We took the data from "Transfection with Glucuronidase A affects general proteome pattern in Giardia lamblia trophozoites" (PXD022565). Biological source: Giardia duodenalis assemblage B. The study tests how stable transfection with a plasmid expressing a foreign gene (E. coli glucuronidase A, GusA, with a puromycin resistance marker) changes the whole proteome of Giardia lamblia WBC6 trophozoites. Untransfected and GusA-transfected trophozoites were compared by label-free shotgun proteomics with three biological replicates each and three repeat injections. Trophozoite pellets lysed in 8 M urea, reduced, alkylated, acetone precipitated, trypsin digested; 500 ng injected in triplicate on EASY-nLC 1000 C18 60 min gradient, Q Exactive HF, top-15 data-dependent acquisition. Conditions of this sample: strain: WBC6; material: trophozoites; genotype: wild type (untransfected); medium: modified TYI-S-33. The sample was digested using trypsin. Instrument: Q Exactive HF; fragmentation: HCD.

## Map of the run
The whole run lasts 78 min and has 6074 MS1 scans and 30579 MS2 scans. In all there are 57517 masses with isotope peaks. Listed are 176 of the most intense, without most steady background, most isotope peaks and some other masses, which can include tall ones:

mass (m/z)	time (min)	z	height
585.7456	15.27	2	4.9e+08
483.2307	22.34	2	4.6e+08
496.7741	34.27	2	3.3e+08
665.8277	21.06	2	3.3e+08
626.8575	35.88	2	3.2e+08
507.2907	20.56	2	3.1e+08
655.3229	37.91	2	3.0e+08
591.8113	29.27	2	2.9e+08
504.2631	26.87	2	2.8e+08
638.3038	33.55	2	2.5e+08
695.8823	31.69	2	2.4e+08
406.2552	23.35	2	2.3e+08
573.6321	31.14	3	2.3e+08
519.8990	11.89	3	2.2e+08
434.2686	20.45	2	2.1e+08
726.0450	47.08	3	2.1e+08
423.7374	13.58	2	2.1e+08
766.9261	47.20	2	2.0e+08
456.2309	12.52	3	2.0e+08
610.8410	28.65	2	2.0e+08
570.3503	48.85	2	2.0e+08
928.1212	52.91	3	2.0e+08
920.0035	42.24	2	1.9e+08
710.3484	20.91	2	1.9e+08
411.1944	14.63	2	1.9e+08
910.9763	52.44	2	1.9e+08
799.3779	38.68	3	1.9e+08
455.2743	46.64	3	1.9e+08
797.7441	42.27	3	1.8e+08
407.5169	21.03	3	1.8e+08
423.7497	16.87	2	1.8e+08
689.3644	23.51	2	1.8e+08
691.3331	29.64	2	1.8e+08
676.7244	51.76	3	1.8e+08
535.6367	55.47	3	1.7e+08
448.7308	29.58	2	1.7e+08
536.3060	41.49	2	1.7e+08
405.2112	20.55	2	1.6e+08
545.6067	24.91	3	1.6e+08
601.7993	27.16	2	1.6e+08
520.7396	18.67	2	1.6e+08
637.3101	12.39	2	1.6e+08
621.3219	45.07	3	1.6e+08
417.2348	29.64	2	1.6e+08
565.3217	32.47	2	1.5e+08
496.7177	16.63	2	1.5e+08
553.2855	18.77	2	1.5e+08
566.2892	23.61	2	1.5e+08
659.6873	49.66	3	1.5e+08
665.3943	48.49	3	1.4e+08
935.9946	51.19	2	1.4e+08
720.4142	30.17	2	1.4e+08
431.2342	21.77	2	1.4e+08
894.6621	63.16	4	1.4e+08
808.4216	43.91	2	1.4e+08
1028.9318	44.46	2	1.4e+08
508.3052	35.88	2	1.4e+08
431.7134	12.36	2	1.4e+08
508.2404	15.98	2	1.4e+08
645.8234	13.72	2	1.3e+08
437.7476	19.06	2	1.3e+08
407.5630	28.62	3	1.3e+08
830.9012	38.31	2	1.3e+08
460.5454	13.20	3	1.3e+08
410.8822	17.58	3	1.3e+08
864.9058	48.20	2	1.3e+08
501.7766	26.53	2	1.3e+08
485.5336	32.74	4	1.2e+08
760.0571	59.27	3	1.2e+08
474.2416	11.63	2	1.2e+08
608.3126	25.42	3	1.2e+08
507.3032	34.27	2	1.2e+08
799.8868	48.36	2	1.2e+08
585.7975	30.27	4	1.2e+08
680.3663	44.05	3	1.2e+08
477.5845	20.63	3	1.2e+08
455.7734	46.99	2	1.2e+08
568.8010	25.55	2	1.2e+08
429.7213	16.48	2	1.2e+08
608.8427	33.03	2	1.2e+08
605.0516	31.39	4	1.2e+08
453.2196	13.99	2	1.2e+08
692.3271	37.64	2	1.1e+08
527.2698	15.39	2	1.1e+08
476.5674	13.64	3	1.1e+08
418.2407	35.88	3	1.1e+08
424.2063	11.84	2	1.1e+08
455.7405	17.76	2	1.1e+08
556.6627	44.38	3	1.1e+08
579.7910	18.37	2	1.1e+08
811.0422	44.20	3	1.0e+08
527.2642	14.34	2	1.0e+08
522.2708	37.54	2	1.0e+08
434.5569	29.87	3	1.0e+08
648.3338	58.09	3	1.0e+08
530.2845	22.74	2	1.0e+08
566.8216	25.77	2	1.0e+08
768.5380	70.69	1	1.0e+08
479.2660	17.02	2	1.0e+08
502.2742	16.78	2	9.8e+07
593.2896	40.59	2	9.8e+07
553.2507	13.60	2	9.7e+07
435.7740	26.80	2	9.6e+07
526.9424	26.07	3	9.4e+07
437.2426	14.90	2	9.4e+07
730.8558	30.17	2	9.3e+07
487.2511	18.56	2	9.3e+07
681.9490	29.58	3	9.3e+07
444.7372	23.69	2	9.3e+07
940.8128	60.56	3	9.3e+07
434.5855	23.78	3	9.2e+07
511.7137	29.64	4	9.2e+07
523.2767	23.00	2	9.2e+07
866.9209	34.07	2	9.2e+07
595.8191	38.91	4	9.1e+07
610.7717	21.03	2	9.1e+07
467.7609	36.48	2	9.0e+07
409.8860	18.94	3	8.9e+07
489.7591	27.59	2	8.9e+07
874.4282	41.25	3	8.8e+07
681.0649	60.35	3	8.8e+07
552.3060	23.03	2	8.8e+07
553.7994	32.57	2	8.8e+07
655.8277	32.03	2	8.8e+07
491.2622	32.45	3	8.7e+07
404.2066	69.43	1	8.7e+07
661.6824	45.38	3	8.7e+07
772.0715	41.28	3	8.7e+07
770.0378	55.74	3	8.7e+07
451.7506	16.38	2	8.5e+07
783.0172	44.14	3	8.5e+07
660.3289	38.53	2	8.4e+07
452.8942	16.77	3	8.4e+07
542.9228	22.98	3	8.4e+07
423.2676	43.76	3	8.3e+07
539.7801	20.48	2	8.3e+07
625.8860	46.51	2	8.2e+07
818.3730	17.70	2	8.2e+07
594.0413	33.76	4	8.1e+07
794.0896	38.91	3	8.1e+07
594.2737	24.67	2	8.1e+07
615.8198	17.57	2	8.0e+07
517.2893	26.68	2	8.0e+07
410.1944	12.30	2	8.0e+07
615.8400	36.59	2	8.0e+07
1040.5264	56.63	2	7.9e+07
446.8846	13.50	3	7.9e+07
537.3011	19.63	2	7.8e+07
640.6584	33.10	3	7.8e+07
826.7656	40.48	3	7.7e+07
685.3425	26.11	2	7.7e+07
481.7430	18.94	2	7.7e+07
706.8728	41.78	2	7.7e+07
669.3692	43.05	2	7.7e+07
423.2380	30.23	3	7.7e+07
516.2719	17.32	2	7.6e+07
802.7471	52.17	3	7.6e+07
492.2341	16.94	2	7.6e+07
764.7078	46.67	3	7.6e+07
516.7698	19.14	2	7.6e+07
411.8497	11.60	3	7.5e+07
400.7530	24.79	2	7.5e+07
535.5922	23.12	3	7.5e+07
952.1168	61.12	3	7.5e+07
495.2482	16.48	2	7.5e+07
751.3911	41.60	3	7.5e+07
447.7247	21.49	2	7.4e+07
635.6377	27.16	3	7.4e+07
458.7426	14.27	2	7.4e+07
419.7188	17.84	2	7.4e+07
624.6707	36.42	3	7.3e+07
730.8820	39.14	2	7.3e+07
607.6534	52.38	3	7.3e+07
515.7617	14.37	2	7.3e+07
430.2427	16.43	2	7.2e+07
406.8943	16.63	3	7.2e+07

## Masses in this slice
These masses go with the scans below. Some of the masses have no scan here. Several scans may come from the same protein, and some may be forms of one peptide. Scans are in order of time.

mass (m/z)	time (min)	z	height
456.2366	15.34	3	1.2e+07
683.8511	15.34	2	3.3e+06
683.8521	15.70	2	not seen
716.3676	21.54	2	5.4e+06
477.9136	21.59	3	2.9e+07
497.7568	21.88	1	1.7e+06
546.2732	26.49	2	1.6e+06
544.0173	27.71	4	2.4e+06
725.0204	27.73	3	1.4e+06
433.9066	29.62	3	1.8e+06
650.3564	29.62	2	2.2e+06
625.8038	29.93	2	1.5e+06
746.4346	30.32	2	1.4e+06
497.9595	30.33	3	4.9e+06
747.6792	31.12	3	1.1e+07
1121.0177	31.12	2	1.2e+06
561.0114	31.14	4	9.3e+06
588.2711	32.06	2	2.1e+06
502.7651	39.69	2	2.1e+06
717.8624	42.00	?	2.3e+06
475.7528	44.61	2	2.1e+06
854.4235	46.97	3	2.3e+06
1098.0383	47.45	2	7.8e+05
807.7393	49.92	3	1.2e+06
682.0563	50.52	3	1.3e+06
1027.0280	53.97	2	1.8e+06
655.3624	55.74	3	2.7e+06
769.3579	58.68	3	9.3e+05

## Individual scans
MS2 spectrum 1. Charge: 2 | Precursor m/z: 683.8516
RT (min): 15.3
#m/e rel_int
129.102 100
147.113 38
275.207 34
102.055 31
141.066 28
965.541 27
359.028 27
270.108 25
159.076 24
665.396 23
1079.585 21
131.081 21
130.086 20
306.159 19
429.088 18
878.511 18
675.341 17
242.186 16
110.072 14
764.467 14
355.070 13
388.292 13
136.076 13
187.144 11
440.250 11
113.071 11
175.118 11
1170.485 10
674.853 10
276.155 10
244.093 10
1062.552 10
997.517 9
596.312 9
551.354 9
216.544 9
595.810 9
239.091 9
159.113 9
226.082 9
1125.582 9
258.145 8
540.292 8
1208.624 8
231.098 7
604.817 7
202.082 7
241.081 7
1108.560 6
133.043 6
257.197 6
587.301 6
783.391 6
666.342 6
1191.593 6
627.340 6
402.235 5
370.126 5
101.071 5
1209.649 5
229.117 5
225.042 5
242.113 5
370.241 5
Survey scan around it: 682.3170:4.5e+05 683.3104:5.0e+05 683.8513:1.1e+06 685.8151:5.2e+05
Interpretation: GTENSNVNYIKK, probability 99%
Peak assignments:
* 147.113 = y1
* 275.207 = y2
* 388.292 = y3
* 551.354 = y4
* 665.396 = y5
* 764.467 = y6
* 878.511 = y7
* 965.541 = y8
* 1079.585 = y9
* 540.292 = y9^2
* 1208.624 = y10
* 604.817 = y10^2
* 159.076 = b2
* 129.102 = y1-H2O
* 130.086 = y1-NH3
* 257.197 = y2-H2O
* 1062.552 = y9-NH3
* 1191.593 = y10-NH3
* 595.810 = y10-H2O^2
* 141.066 = b2-H2O
* 270.108 = b3-H2O
* 131.081 = a2
* 674.853 = parent-H2O^2
* 675.341 = parent-NH3^2
* 202.082 = int NS
* 226.082 = int EN-H2O
* 231.098 = int TE
* 244.093 = int EN
* 102.055 = Imm-E
* 136.076 = Imm-Y
* 596.312 = y10-H2O^2 iso1
Looks chimeric with: LKQTLSEYKEK/2 at m/z 683.88, with b2 242.186, y2 276.155, b3 370.241, y6 783.391, y8 997.517, y9 1125.582

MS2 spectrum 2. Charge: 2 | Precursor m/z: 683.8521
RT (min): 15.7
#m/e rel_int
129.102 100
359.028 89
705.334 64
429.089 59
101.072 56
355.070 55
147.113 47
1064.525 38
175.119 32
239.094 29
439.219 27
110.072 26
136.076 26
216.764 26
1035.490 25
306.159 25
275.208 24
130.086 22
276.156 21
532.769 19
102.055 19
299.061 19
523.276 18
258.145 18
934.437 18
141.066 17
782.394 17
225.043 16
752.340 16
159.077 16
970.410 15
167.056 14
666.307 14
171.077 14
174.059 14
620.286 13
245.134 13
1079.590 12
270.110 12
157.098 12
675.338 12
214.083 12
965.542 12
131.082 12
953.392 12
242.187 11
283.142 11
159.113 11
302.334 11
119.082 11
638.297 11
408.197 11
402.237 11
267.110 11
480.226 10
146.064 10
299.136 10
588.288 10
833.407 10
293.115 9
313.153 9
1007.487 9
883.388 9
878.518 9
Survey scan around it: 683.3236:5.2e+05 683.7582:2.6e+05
Same precursor as scan 1 and at about the same time. Recurring here: that scan's b2, y1, y2, y7, y8 and y9.
Interpretation: GTENSNVNYIKK, probability 99%
Peak assignments:
* 147.113 = y1
* 275.208 = y2
* 878.518 = y7
* 965.542 = y8
* 1079.590 = y9
* 159.077 = b2
* 129.102 = y1-H2O
* 130.086 = y1-NH3
* 141.066 = b2-H2O
* 270.110 = b3-H2O
* 131.082 = a2
* 675.338 = parent-NH3^2
* 102.055 = Imm-E
* 136.076 = Imm-Y

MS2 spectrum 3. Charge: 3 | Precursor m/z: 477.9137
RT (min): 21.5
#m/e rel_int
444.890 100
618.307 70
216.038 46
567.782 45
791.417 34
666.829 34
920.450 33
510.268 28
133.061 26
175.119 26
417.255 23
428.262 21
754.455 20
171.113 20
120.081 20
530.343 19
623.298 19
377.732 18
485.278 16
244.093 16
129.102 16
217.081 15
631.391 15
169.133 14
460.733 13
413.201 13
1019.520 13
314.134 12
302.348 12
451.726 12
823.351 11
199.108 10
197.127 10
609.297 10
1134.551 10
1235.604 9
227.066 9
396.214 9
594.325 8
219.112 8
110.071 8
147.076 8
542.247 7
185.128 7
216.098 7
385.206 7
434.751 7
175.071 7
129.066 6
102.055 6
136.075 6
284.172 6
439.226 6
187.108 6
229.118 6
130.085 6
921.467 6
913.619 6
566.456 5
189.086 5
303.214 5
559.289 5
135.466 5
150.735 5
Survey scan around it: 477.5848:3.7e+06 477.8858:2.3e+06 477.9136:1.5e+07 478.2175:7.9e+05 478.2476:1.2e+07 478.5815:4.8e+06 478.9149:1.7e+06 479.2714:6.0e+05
Interpretation: VPTDVEC[Carbamidomethyl]TINKR, probability 99%
Peak assignments:
* 175.119 = y1
* 303.214 = y2
* 417.255 = y3
* 530.343 = y4
* 631.391 = y5
* 791.417 = y6
* 396.214 = y6^2
* 920.450 = y7
* 460.733 = y7^2
* 1019.520 = y8
* 510.268 = y8^2
* 1134.551 = y9
* 567.782 = y9^2
* 1235.604 = y10
* 618.307 = y10^2
* 666.829 = y11^2
* 444.890 = y11^3
* 197.127 = b2
* 413.201 = b4
* 451.726 = y7-H2O^2
* 609.297 = y10-H2O^2
* 623.298 = b6-H2O
* 169.133 = a2
* 385.206 = a4
* 171.113 = int PT-CO
* 189.086 = int TD-CO
* 199.108 = int PT
* 217.081 = int TD
* 229.118 = int VE
* 314.134 = int PTD
* 542.247 = int PTDVE
* 102.055 = Imm-E

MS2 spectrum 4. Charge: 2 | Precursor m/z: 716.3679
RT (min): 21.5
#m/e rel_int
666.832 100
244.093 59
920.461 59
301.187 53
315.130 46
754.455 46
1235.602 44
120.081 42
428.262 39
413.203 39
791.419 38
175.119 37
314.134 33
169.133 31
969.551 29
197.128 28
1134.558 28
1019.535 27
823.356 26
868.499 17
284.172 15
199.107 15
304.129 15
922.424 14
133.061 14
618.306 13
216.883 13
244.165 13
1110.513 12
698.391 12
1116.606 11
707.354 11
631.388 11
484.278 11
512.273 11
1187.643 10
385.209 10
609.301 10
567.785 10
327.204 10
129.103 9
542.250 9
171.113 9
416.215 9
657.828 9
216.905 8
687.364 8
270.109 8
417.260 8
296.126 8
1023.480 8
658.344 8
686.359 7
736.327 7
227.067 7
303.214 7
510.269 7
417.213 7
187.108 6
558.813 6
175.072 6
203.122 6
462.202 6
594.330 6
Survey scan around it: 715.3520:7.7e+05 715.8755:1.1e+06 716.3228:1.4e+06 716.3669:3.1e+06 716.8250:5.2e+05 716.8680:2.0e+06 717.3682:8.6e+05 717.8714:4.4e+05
The same neutral mass as scan 3, in a different charge state and at about the same time. The peaks in common include scan 3's y7, y8, y8^2, y9, y9^2, y10, y10^2 and y11^2.
Interpretation: VPTDVEC[Carbamidomethyl]TINKR, probability 99%
Peak assignments:
* 175.119 = y1
* 303.214 = y2
* 417.260 = y3
* 631.388 = y5
* 791.419 = y6
* 920.461 = y7
* 1019.535 = y8
* 510.269 = y8^2
* 1134.558 = y9
* 567.785 = y9^2
* 1235.602 = y10
* 618.306 = y10^2
* 666.832 = y11^2
* 197.128 = b2
* 413.203 = b4
* 512.273 = b5
* 609.301 = y10-H2O^2
* 657.828 = y11-H2O^2
* 169.133 = a2
* 385.209 = a4
* 484.278 = a5
* 171.113 = int PT-CO
* 199.107 = int PT
* 296.126 = int PTD-H2O
* 314.134 = int PTD
Looks chimeric with: DQAFTNPTKPVGR/2 at m/z 715.87, with b2 244.093, b3 315.130, y4 428.262, b4 462.202, y7 754.455, y8 868.499, y9 969.551

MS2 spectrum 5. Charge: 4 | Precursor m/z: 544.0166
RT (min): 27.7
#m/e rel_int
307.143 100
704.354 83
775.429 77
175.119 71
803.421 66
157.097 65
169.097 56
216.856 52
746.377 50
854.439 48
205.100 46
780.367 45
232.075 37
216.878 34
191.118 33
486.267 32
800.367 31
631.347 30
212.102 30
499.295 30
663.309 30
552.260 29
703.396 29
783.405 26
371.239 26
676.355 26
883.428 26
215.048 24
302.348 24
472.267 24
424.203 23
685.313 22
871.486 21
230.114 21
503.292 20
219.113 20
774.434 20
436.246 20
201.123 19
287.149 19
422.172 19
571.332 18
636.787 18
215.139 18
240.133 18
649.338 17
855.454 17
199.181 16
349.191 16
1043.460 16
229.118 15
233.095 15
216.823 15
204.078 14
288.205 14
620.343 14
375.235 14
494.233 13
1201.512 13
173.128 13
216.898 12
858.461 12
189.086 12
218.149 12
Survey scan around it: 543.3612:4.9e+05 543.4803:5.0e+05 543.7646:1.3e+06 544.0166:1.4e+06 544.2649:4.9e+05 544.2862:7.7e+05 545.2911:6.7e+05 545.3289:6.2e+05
Interpretation: TMFRPAVPAASC[Carbamidomethyl]HDQQSLR picked at isotope +1, probability 99%
Peak assignments:
* 175.119 = y1
* 288.205 = y2
* 375.235 = y3
* 503.292 = y4
* 631.347 = y5
* 746.377 = y6
* 883.428 = y7
* 1043.460 = y8
* 636.787 = y11^2
* 685.313 = y12^2
* 233.095 = b2
* 704.354 = b6
* 803.421 = b7
* 486.267 = b9^2
* 205.100 = a2
* 676.355 = a6
* 775.429 = a7
* 212.102 = int AAS-H2O
* 230.114 = int AAS
* 240.133 = int PAA
* 472.267 = int FRPA

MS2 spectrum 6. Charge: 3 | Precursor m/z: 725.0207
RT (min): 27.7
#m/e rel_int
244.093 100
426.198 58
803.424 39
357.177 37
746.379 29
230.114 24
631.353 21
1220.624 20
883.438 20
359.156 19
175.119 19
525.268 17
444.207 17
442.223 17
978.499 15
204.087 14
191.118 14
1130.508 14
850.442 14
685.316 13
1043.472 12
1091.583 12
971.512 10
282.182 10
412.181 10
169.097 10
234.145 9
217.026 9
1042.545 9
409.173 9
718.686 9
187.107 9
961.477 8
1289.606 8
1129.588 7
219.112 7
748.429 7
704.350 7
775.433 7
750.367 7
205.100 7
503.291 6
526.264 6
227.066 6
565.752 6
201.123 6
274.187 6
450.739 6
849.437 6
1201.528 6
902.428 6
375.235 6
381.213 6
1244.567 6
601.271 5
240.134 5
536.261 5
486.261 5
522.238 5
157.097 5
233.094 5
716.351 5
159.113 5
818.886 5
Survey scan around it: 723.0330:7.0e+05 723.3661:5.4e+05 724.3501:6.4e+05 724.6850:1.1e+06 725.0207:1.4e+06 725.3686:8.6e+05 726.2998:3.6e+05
Interpretation: TMFRPAVPAASC[Carbamidomethyl]HDQQSLR picked at isotope +1, probability 99%
Peak assignments:
* 175.119 = y1
* 375.235 = y3
* 503.291 = y4
* 631.353 = y5
* 746.379 = y6
* 883.438 = y7
* 442.223 = y7^2
* 1043.472 = y8
* 522.238 = y8^2
* 1130.508 = y9
* 565.752 = y9^2
* 1201.528 = y10
* 601.271 = y10^2
* 685.316 = y12^2
* 818.886 = y15^2
* 233.094 = b2
* 536.261 = b4
* 704.350 = b6
* 803.424 = b7
* 450.739 = b8^2
* 971.512 = b9
* 486.261 = b9^2
* 1042.545 = b10
* 1129.588 = b11
* 1289.606 = b12
* 961.477 = y17-H2O^2
* 205.100 = a2
* 775.433 = a7
* 718.686 = parent-H2O^3
* 230.114 = int AAS
* 240.134 = int PAA

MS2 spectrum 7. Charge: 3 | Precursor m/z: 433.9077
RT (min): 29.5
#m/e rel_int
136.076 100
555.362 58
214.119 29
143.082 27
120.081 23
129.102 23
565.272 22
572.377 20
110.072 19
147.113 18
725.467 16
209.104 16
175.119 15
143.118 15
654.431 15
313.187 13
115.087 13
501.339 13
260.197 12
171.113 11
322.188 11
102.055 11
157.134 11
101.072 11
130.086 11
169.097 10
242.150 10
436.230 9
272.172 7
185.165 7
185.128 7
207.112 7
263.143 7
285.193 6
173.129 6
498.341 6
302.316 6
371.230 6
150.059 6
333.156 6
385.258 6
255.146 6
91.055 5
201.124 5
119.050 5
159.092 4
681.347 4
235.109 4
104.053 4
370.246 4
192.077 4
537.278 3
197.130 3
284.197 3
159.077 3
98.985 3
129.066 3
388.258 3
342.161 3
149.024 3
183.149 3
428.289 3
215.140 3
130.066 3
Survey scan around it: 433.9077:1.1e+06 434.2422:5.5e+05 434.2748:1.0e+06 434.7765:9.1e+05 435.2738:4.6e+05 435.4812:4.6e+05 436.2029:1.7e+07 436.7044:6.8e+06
Interpretation: AHLNEYALQIK, probability 99%
Peak assignments:
* 147.113 = y1
* 260.197 = y2
* 388.258 = y3
* 501.339 = y4
* 572.377 = y5
* 209.104 = b2
* 322.188 = b3
* 436.230 = b4
* 565.272 = b5
* 129.102 = y1-H2O
* 130.086 = y1-NH3
* 370.246 = y3-H2O
* 371.230 = y3-NH3
* 537.278 = a5
* 313.187 = int ALQ
* 101.072 = Imm-Q
* 102.055 = Imm-E
* 110.072 = Imm-H
* 136.076 = Imm-Y

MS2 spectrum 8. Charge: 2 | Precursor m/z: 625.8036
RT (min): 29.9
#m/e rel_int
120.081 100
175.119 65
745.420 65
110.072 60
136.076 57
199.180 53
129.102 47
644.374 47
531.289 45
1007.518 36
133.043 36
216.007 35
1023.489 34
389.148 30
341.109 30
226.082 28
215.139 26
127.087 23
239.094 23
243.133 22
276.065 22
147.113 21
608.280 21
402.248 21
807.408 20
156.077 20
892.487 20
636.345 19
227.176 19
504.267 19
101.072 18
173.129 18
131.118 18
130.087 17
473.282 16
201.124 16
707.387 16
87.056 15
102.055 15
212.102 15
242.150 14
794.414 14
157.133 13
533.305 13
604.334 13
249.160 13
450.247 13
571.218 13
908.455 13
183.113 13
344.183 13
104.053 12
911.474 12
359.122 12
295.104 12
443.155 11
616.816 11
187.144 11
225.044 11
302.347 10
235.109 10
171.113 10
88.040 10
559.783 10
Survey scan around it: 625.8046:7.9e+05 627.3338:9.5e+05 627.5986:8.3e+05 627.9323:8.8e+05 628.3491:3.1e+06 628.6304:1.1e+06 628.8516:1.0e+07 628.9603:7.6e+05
Interpretation: ENDFTIEQVR, probability 99%
Peak assignments:
* 175.119 = y1
* 402.248 = y3
* 531.289 = y4
* 644.374 = y5
* 745.420 = y6
* 892.487 = y7
* 1007.518 = y8
* 504.267 = y8^2
* 359.122 = b3
* 226.082 = b2-H2O
* 341.109 = b3-H2O
* 102.055 = a1
* 344.183 = int TIE
* 87.056 = Imm-N
* 88.040 = Imm-D
* 101.072 = Imm-Q
* 120.081 = Imm-F
Looks chimeric with: LLDNSAYALNR/2 at m/z 625.33, with b2 227.176, y4 473.282, y5 636.345, y6 707.387, y7 794.414, y8 908.455, y9 1023.489

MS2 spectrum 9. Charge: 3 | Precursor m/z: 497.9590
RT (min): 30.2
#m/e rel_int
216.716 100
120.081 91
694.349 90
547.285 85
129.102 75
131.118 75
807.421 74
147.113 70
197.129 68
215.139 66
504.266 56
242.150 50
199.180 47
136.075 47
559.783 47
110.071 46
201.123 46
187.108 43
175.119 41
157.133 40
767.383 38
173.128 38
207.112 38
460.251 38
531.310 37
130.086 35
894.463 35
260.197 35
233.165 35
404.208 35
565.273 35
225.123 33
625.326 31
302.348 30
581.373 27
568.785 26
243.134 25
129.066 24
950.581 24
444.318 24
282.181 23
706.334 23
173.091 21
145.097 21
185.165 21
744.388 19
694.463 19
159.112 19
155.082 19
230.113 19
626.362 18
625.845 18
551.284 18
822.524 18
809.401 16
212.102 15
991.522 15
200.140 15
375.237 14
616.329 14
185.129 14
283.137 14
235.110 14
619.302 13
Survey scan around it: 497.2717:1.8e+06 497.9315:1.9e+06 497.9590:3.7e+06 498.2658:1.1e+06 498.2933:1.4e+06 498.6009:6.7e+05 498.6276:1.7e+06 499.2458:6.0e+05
Interpretation: LQATQQQIHALIK, probability 99%
Peak assignments:
* 147.113 = y1
* 260.197 = y2
* 444.318 = y4
* 581.373 = y5
* 694.463 = y6
* 822.524 = y7
* 950.581 = y8
* 242.150 = b2
* 129.102 = y1-H2O
* 130.086 = y1-NH3
* 531.310 = y9-NH3^2
* 225.123 = b2-NH3
* 894.463 = b8-NH3
* 110.071 = Imm-H

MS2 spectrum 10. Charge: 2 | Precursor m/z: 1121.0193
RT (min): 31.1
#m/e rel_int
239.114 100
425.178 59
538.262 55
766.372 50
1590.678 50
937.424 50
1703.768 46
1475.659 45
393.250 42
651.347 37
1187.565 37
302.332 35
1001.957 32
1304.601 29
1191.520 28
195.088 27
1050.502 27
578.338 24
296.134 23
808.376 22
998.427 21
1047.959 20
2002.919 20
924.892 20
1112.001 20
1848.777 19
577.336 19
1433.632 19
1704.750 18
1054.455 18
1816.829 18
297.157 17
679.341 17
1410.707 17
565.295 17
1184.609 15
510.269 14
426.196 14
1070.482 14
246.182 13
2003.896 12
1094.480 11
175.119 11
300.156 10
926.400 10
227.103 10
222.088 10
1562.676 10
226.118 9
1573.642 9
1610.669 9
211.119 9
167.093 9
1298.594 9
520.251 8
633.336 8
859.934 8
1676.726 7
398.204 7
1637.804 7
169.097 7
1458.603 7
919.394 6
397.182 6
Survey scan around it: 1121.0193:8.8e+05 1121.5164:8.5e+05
Interpretation: THGEILDC[Carbamidomethyl]QHIEENGDFVK, probability 99%
Peak assignments:
* 246.182 = y2
* 393.250 = y3
* 565.295 = y5
* 679.341 = y6
* 808.376 = y7
* 937.424 = y8
* 1050.502 = y9
* 1187.565 = y10
* 1475.659 = y12
* 1590.678 = y13
* 1703.768 = y14
* 1816.829 = y15
* 2002.919 = y17
* 1001.957 = y17^2
* 1070.482 = y18^2
* 239.114 = b2
* 296.134 = b3
* 425.178 = b4
* 538.262 = b5
* 651.347 = b6
* 766.372 = b7
* 926.400 = b8
* 1054.455 = b9
* 1191.520 = b10
* 1304.601 = b11
* 1433.632 = b12
* 1562.676 = b13
* 1676.726 = b14
* 1848.777 = b16
* 924.892 = b16^2
* 998.427 = b17^2
* 1047.959 = b18^2
* 1298.594 = y11-NH3
* 1573.642 = y13-NH3
* 520.251 = b5-H2O
* 633.336 = b6-H2O
* 211.119 = a2
* 397.182 = a4
* 510.269 = a5
* 1112.001 = parent-H2O^2
* 167.093 = int HG-CO
* 195.088 = int HG
* 300.156 = int GEI

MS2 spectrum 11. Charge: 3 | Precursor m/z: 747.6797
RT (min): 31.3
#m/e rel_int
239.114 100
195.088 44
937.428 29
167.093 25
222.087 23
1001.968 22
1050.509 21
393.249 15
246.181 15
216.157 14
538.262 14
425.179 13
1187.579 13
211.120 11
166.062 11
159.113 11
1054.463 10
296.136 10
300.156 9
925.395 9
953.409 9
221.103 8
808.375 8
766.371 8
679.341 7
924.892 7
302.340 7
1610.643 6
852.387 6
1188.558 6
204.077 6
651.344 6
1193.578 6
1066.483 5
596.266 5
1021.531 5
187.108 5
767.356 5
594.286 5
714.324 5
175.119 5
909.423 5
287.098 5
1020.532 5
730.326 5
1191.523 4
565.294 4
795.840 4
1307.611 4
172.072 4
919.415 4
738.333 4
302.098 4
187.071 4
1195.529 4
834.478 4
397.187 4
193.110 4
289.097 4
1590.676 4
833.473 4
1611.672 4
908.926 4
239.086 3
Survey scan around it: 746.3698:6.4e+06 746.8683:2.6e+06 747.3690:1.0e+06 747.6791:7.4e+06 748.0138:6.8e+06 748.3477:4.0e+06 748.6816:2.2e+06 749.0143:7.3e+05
The same neutral mass as scan 10, in a different charge state and at about the same time. Recurring here: that scan's y5, y6, y7, y8, y9, y10, y13 and y17^2.
Interpretation: THGEILDC[Carbamidomethyl]QHIEENGDFVK, probability 99%
Peak assignments:
* 246.181 = y2
* 393.249 = y3
* 565.294 = y5
* 679.341 = y6
* 808.375 = y7
* 937.428 = y8
* 1050.509 = y9
* 1187.579 = y10
* 594.286 = y10^2
* 738.333 = y12^2
* 1590.676 = y13
* 795.840 = y13^2
* 852.387 = y14^2
* 908.926 = y15^2
* 1001.968 = y17^2
* 239.114 = b2
* 296.136 = b3
* 425.179 = b4
* 538.262 = b5
* 651.344 = b6
* 766.371 = b7
* 1054.463 = b9
* 1191.523 = b10
* 596.266 = b10^2
* 924.892 = b16^2
* 919.415 = y8-H2O
* 221.103 = b2-H2O
* 211.120 = a2
* 167.093 = int HG-CO
* 172.072 = int NG
* 187.071 = int GE
* 195.088 = int HG
* 287.098 = int NGD
* 289.097 = int C[Carbamidomethyl]Q
* 300.156 = int GEI
* 909.423 = y15^2 iso1
* 925.395 = b16^2 iso1

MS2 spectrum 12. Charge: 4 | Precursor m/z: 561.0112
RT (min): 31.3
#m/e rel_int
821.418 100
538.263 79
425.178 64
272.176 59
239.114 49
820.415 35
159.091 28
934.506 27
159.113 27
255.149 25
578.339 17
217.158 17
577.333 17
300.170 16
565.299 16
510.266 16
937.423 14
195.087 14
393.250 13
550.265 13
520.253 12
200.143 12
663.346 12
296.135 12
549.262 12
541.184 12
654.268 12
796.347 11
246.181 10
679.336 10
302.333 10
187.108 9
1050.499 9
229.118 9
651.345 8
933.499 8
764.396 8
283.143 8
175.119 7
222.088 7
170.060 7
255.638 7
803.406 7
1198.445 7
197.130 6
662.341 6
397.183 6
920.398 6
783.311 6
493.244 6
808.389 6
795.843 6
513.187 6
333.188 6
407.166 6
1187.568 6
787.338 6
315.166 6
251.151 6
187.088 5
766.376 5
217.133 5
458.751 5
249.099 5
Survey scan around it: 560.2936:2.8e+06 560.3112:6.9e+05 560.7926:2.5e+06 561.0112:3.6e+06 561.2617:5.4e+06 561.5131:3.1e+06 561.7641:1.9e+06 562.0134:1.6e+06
The same neutral mass as scan 11, at another charge and at about the same time. Recurring here: that scan's y3, y5, y6, y7, y8, y9, y10 and y13^2.
Interpretation: THGEILDC[Carbamidomethyl]QHIEENGDFVK, probability 99%
Peak assignments:
* 246.181 = y2
* 393.250 = y3
* 197.130 = y3^2
* 565.299 = y5
* 679.336 = y6
* 808.389 = y7
* 937.423 = y8
* 1050.499 = y9
* 1187.568 = y10
* 795.843 = y13^2
* 239.114 = b2
* 296.135 = b3
* 425.178 = b4
* 538.263 = b5
* 651.345 = b6
* 766.376 = b7
* 920.398 = y8-NH3
* 787.338 = y13-NH3^2
* 407.166 = b4-H2O
* 520.253 = b5-H2O
* 397.183 = a4
* 510.266 = a5
* 541.184 = int DC[Carbamidomethyl]QH
* 796.347 = y13^2 iso1
Looks chimeric with: WLGTLSESAR/2 at m/z 560.29, with y1 175.119, b2 300.170, y3 333.188, y5 549.262, y8 820.415, y9 933.499

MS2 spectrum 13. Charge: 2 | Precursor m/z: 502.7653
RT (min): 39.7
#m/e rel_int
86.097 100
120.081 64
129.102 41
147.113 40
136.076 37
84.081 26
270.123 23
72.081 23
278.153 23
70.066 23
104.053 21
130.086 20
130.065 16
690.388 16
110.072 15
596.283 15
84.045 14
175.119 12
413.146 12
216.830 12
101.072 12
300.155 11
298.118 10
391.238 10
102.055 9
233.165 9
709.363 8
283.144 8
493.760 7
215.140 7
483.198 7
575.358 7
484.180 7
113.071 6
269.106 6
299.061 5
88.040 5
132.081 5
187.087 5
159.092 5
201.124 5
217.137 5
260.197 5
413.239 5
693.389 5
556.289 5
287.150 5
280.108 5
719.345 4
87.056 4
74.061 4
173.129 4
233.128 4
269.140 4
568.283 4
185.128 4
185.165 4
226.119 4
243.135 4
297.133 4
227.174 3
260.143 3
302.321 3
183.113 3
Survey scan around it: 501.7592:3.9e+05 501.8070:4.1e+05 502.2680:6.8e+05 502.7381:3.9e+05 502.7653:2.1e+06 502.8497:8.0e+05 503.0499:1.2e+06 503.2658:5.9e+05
Interpretation: QWDALLMK, probability 99%
Peak assignments:
* 147.113 = y1
* 278.153 = y2
* 391.238 = y3
* 575.358 = y5
* 690.388 = y6
* 129.102 = y1-H2O
* 130.086 = y1-NH3
* 260.143 = y2-H2O
* 297.133 = b2-H2O
* 298.118 = b2-NH3
* 413.146 = b3-NH3
* 483.198 = b4-H2O
* 484.180 = b4-NH3
* 596.283 = b5-H2O
* 709.363 = b6-H2O
* 101.072 = a1
* 287.150 = a2
* 493.760 = parent-H2O^2
* 185.128 = int AL
* 227.174 = int LL
* 300.155 = int DAL
* 413.239 = int DALL
* 84.045 = Imm-Q-NH3
* 84.081 = Imm-K-NH3
* 86.097 = Imm-L/I
* 88.040 = Imm-D
* 104.053 = Imm-M
* 159.092 = Imm-W

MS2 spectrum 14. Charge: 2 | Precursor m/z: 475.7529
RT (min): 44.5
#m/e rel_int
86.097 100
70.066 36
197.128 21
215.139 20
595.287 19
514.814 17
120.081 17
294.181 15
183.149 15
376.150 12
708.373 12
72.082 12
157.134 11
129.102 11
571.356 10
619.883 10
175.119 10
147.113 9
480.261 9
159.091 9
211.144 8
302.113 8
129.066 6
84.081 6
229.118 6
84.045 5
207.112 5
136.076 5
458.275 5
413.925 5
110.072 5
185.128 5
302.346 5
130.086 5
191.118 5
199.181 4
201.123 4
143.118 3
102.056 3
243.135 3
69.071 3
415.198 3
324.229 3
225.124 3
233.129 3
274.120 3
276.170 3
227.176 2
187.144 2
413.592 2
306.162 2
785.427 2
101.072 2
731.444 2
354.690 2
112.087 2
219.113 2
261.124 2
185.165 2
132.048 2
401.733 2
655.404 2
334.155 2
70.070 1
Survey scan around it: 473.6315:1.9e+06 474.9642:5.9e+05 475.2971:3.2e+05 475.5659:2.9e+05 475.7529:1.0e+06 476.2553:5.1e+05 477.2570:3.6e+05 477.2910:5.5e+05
Interpretation: EIIDWFK, probability 99%
Peak assignments:
* 147.113 = y1
* 294.181 = y2
* 480.261 = y3
* 595.287 = y4
* 708.373 = y5
* 354.690 = y5^2
* 243.135 = b2
* 129.102 = y1-H2O
* 130.086 = y1-NH3
* 276.170 = y2-H2O
* 225.124 = b2-H2O
* 102.056 = a1
* 215.139 = a2
* 199.181 = int II-CO
* 201.123 = int ID-CO
* 227.176 = int II
* 229.118 = int ID
* 274.120 = int DW-CO
* 302.113 = int DW
* 306.162 = int WF-CO
* 334.155 = int WF
* 415.198 = int IDW
* 84.045 = Imm-E-H2O
* 84.081 = Imm-K-NH3
* 86.097 = Imm-L/I
* 120.081 = Imm-F
* 159.091 = Imm-W

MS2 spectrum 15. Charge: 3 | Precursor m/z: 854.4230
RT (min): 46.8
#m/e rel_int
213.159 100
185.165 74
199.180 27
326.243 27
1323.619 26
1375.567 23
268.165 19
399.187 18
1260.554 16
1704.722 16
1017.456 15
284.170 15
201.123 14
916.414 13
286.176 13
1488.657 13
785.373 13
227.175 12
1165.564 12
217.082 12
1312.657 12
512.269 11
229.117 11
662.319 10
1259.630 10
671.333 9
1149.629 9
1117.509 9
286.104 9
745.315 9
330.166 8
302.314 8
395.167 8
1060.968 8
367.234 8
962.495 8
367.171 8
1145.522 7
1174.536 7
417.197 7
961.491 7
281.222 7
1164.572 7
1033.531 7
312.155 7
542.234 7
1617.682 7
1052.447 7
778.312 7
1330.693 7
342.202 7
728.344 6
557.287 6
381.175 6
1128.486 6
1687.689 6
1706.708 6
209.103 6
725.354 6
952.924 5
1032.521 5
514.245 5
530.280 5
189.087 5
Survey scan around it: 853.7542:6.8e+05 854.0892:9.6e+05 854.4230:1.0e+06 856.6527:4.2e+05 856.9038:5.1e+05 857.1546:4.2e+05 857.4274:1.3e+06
Interpretation: VLIIDTSISELDDQTMNNC[Carbamidomethyl]LHK picked at isotope +2, probability 99%
Peak assignments:
* 284.170 = y2
* 557.287 = y4
* 671.333 = y5
* 785.373 = y6
* 916.414 = y7
* 1017.456 = y8
* 1145.522 = y9
* 1260.554 = y10
* 1375.567 = y11
* 1488.657 = y12
* 1617.682 = y13
* 1704.722 = y14
* 952.924 = y16^2
* 1060.968 = y18^2
* 1117.509 = y19^2
* 213.159 = b2
* 326.243 = b3
* 1128.486 = y9-NH3
* 1687.689 = y14-NH3
* 1052.447 = y18-NH3^2
* 185.165 = a2
* 189.087 = int TS
* 199.180 = int LI-CO
* 201.123 = int SI
* 217.082 = int DT
* 227.175 = int LI
* 229.117 = int ID
* 312.155 = int IDT-H2O
* 330.166 = int IDT
* 342.202 = int IID
* 417.197 = int IDTS

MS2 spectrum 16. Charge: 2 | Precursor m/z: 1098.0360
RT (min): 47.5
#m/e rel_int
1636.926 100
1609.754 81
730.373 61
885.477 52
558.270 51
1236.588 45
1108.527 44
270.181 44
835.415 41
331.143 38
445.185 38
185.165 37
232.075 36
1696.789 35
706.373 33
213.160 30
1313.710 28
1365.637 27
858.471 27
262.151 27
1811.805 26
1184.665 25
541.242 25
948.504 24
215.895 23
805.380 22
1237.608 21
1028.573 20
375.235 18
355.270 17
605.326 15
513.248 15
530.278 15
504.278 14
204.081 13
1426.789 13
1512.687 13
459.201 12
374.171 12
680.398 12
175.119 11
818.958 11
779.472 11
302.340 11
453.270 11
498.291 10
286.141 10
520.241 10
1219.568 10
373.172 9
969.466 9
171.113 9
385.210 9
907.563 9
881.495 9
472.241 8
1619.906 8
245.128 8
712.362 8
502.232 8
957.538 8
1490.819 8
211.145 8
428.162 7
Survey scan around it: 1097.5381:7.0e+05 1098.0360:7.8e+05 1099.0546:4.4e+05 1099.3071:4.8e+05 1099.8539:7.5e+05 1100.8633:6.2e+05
Interpretation: LVGLDSPFEQC[Carbamidomethyl]IETTEISR picked at isotope +1, probability 99%
Peak assignments:
* 175.119 = y1
* 262.151 = y2
* 375.235 = y3
* 504.278 = y4
* 605.326 = y5
* 706.373 = y6
* 835.415 = y7
* 948.504 = y8
* 1108.527 = y9
* 1236.588 = y10
* 1365.637 = y11
* 1512.687 = y12
* 1609.754 = y13
* 805.380 = y13^2
* 1696.789 = y14
* 1811.805 = y15
* 213.160 = b2
* 270.181 = b3
* 498.291 = b5
* 1219.568 = y10-NH3
* 185.165 = a2
* 171.113 = int GL
* 245.128 = int PF
* 286.141 = int GLD
* 373.172 = int GLDS
* 374.171 = int PFE
* 385.210 = int VGLD
* 502.232 = int PFEQ

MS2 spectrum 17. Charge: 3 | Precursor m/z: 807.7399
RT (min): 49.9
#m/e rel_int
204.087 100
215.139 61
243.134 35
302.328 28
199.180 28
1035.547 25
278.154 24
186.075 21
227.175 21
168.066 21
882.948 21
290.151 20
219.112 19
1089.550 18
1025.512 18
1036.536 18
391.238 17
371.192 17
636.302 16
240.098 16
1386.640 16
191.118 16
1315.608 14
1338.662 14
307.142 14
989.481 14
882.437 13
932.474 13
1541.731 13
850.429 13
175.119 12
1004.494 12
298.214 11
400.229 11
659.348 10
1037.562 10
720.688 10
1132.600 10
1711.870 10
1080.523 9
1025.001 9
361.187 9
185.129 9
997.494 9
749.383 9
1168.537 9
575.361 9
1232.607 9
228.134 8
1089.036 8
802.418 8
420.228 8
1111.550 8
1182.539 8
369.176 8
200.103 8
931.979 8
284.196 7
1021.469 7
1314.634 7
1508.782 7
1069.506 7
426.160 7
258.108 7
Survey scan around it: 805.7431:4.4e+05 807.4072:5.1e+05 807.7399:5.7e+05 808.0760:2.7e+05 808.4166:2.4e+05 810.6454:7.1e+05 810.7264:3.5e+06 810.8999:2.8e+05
Interpretation: IEQADVC[Carbamidomethyl]TEQLKQWDALLMK picked at isotope +2, probability 99%
Peak assignments:
* 278.154 = y2
* 391.238 = y3
* 575.361 = y5
* 1132.600 = y9
* 802.418 = y13^2
* 882.437 = y14^2
* 931.979 = y15^2
* 989.481 = y16^2
* 1025.001 = y17^2
* 1089.036 = y18^2
* 243.134 = b2
* 371.192 = b3
* 1080.523 = y18-NH3^2
* 215.139 = a2
* 298.214 = int ALL
* 932.474 = y15^2 iso1
* 1025.512 = y17^2 iso1

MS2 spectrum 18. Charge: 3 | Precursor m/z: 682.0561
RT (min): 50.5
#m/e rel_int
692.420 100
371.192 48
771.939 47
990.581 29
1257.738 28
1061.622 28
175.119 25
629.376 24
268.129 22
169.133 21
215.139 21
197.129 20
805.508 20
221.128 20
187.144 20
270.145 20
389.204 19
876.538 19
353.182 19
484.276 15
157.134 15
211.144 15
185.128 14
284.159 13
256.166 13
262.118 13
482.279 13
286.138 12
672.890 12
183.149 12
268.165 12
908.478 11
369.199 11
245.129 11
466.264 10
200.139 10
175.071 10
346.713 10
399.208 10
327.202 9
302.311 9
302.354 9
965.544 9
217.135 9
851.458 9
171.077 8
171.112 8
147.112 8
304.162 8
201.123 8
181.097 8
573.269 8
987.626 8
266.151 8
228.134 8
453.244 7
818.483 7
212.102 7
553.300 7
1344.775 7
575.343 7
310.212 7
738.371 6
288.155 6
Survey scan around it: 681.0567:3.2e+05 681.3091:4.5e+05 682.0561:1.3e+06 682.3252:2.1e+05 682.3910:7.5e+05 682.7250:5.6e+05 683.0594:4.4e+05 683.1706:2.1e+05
Interpretation: SSLTLPTSPVANALPILGHR, probability 99%
Peak assignments:
* 175.119 = y1
* 369.199 = y3
* 482.279 = y4
* 692.420 = y6
* 346.713 = y6^2
* 805.508 = y7
* 876.538 = y8
* 990.581 = y9
* 1061.622 = y10
* 1257.738 = y12
* 629.376 = y12^2
* 1344.775 = y13
* 672.890 = y13^2
* 771.939 = y15^2
* 175.071 = b2
* 288.155 = b3
* 389.204 = b4
* 270.145 = b3-H2O
* 371.192 = b4-H2O
* 484.276 = b5-H2O
* 157.134 = int AL-CO
* 169.133 = int PV-CO
* 171.112 = int VA
* 183.149 = int LP-CO
* 185.128 = int AL
* 187.144 = int LT-CO
* 197.129 = int PV
* 201.123 = int SL
* 211.144 = int LP
* 215.139 = int LT
* 266.151 = int SPV-H2O
* 268.129 = int PTS-H2O
* 268.165 = int PVA
* 284.159 = int SPV
* 286.138 = int PTS
* 453.244 = int PVANA
* 553.300 = int PTSPVA

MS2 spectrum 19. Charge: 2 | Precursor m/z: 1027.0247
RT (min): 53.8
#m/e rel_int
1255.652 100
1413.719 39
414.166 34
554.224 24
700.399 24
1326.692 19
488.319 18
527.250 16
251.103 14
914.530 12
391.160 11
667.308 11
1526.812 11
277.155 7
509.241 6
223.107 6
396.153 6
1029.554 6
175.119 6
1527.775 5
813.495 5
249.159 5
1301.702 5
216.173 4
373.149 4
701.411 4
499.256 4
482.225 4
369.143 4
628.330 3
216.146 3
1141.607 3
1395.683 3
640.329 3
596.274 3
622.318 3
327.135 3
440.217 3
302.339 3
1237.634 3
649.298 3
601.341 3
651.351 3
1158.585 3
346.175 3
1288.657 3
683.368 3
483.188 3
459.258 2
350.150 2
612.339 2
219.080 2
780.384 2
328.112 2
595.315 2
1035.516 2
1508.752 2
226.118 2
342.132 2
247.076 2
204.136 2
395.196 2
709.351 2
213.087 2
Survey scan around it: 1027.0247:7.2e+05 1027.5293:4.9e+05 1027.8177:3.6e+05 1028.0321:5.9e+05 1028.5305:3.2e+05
Interpretation: SYYLLSAPEDTIPDSLIR, probability 50%; SYYLLSAPEDTIPDSLLR, probability 50%
Mass alone cannot separate the I and L versions.
Peak assignments (top candidate):
* 175.119 = y1
* 488.319 = y4
* 700.399 = y6
* 914.530 = y8
* 1029.554 = y9
* 1255.652 = y11
* 628.330 = y11^2
* 1326.692 = y12
* 1413.719 = y13
* 1526.812 = y14
* 251.103 = b2
* 414.166 = b3
* 527.250 = b4
* 640.329 = b5
* 683.368 = y6-NH3
* 1237.634 = y11-H2O
* 396.153 = b3-H2O
* 509.241 = b4-H2O
* 622.318 = b5-H2O
* 709.351 = b6-H2O
* 223.107 = a2
* 499.256 = a4
* 612.339 = a5
* 213.087 = int PD
* 249.159 = int YL-CO
* 277.155 = int YL
* 327.135 = int YY
* 342.132 = int PED
* 440.217 = int YYL

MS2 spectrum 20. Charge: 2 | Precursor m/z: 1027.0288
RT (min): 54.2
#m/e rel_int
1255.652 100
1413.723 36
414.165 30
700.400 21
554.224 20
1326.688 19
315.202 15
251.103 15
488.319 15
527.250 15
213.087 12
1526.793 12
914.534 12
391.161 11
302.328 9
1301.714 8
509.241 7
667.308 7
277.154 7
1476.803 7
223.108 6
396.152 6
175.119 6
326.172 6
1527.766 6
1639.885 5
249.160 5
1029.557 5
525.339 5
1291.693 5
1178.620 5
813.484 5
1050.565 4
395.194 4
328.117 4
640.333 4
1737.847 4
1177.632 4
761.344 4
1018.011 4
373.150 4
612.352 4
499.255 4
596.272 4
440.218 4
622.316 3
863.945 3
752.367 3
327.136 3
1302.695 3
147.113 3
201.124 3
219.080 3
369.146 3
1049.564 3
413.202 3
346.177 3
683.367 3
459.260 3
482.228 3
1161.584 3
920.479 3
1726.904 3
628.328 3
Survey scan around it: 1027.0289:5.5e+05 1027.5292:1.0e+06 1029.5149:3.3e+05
Interpretation: SYYLLSAPEDTIPDSLIR, probability 50%; SYYLLSAPEDTIPDSLLR, probability 50%
Mass alone cannot separate the I and L versions.
Peak assignments (top candidate):
* 175.119 = y1
* 488.319 = y4
* 700.400 = y6
* 813.484 = y7
* 914.534 = y8
* 1029.557 = y9
* 1255.652 = y11
* 628.328 = y11^2
* 1326.688 = y12
* 1413.723 = y13
* 1526.793 = y14
* 1639.885 = y15
* 251.103 = b2
* 414.165 = b3
* 527.250 = b4
* 640.333 = b5
* 683.367 = y6-NH3
* 396.152 = b3-H2O
* 509.241 = b4-H2O
* 622.316 = b5-H2O
* 223.108 = a2
* 499.255 = a4
* 1018.011 = parent-H2O^2
* 201.124 = int LS
* 213.087 = int PD
* 249.160 = int YL-CO
* 277.154 = int YL
* 326.172 = int IPD
* 327.136 = int YY
* 413.202 = int IPDS
* 440.218 = int YYL

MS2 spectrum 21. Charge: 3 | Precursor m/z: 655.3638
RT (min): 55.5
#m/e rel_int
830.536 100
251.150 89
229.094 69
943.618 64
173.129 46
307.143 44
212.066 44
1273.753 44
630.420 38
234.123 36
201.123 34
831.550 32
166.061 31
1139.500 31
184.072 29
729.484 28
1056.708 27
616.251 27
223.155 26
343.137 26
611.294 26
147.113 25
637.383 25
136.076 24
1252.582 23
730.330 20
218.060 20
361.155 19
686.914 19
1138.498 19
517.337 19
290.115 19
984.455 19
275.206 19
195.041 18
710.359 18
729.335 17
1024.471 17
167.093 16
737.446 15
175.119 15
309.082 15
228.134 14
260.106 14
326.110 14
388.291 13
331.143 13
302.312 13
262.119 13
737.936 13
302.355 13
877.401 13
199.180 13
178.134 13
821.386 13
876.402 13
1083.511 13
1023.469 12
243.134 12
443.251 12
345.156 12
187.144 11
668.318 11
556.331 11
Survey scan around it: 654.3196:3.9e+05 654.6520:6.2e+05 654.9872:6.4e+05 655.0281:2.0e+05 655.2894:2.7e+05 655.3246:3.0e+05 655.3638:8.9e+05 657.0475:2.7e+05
Interpretation: NNNFTVGC[Carbamidomethyl]IITVLEIKK picked at isotope +1, probability 50%; NNNFTVGC[Carbamidomethyl]IITVLELKK picked at isotope +1, probability 50%
Mass alone cannot separate the I and L versions.
Peak assignments (top candidate):
* 147.113 = y1
* 275.206 = y2
* 388.291 = y3
* 517.337 = y4
* 630.420 = y5
* 729.484 = y6
* 830.536 = y7
* 943.618 = y8
* 1056.708 = y9
* 1273.753 = y11
* 637.383 = y11^2
* 686.914 = y12^2
* 737.446 = y13^2
* 229.094 = b2
* 343.137 = b3
* 212.066 = b2-NH3
* 326.110 = b3-NH3
* 729.335 = b7-H2O
* 730.330 = b7-NH3
* 331.143 = int GC[Carbamidomethyl]I
* 443.251 = int TVLE

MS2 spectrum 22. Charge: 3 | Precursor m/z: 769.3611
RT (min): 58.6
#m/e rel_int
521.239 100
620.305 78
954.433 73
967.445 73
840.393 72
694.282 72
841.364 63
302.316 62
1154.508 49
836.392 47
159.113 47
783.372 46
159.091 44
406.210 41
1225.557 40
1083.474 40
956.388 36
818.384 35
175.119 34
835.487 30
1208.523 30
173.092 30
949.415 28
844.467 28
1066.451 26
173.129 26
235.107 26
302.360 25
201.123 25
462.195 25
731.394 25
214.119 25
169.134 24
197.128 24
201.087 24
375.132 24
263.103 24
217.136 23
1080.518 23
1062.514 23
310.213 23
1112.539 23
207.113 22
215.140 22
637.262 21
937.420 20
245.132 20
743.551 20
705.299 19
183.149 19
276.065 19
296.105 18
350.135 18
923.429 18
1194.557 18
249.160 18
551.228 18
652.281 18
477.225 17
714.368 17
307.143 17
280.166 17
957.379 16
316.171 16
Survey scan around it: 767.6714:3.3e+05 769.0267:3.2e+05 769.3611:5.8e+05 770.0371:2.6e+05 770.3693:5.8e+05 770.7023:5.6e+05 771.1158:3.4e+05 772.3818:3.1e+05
Interpretation: SGYGWTALMLAAENGYVDC[Carbamidomethyl]VK picked at isotope +1, probability 99%
Peak assignments:
* 406.210 = y3
* 521.239 = y4
* 620.305 = y5
* 783.372 = y6
* 840.393 = y7
* 954.433 = y8
* 1083.474 = y9
* 1154.508 = y10
* 1225.557 = y11
* 551.228 = b5
* 652.281 = b6
* 836.392 = b8
* 967.445 = b9
* 1080.518 = b10
* 937.420 = y8-NH3
* 1066.451 = y9-NH3
* 1208.523 = y11-NH3
* 705.299 = b7-H2O
* 818.384 = b8-H2O
* 949.415 = b9-H2O
* 1062.514 = b10-H2O
* 173.092 = int TA
* 201.087 = int AE
* 217.136 = int LM-CO
* 245.132 = int LM
* 276.065 = int DC[Carbamidomethyl]
* 316.171 = int ALM
* 375.132 = int VDC[Carbamidomethyl]
* 159.091 = Imm-W

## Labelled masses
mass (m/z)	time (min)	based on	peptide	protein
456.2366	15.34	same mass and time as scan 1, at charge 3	GTENSNVNYIKK	-
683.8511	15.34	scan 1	GTENSNVNYIKK	-
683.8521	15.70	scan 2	GTENSNVNYIKK	-
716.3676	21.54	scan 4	VPTDVEC[Carbamidomethyl]TINKR	-
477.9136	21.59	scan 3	VPTDVEC[Carbamidomethyl]TINKR	-
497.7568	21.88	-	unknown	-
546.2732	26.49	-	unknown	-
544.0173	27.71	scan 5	TMFRPAVPAASC[Carbamidomethyl]HDQQSLR picked at isotope +1	-
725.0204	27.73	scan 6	TMFRPAVPAASC[Carbamidomethyl]HDQQSLR picked at isotope +1	-
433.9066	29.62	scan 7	AHLNEYALQIK	-
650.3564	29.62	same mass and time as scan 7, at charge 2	AHLNEYALQIK	-
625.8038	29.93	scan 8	ENDFTIEQVR	-
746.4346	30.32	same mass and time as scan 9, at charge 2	LQATQQQIHALIK	-
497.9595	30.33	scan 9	LQATQQQIHALIK	-
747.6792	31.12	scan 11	THGEILDC[Carbamidomethyl]QHIEENGDFVK	-
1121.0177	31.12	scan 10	THGEILDC[Carbamidomethyl]QHIEENGDFVK	-
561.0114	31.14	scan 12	THGEILDC[Carbamidomethyl]QHIEENGDFVK	-
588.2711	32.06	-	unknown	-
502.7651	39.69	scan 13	QWDALLMK	ESCRT-II complex subunit VPS25 (A0A132NQV9)
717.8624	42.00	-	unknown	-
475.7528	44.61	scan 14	EIIDWFK	ESCRT-II complex subunit VPS25 (A0A132NQV9)
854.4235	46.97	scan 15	VLIIDTSISELDDQTMNNC[Carbamidomethyl]LHK picked at isotope +2	-
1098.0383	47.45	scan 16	LVGLDSPFEQC[Carbamidomethyl]IETTEISR picked at isotope +1	-
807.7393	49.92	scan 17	IEQADVC[Carbamidomethyl]TEQLKQWDALLMK picked at isotope +2	ESCRT-II complex subunit VPS25 (A0A132NQV9)
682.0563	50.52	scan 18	SSLTLPTSPVANALPILGHR	-
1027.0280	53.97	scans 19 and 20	SYYLLSAPEDTIPDSLIR (I or L uncertain)	ESCRT-II complex subunit VPS25 (A0A132NQV9)
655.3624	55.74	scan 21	NNNFTVGC[Carbamidomethyl]IITVLEIKK picked at isotope +1 (I or L uncertain)	ESCRT-II complex subunit VPS25 (A0A132NQV9)
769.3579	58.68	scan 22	SGYGWTALMLAAENGYVDC[Carbamidomethyl]VK picked at isotope +1	-

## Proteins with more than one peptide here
- Scans 13, 14, 17, 19, 20 and 21: 5 peptides of ESCRT-II complex subunit VPS25 (QR46_3506, A0A132NQV9). These scans cover residues 25-44, 81-87, 98-115 and 119-135 of its 185 residues.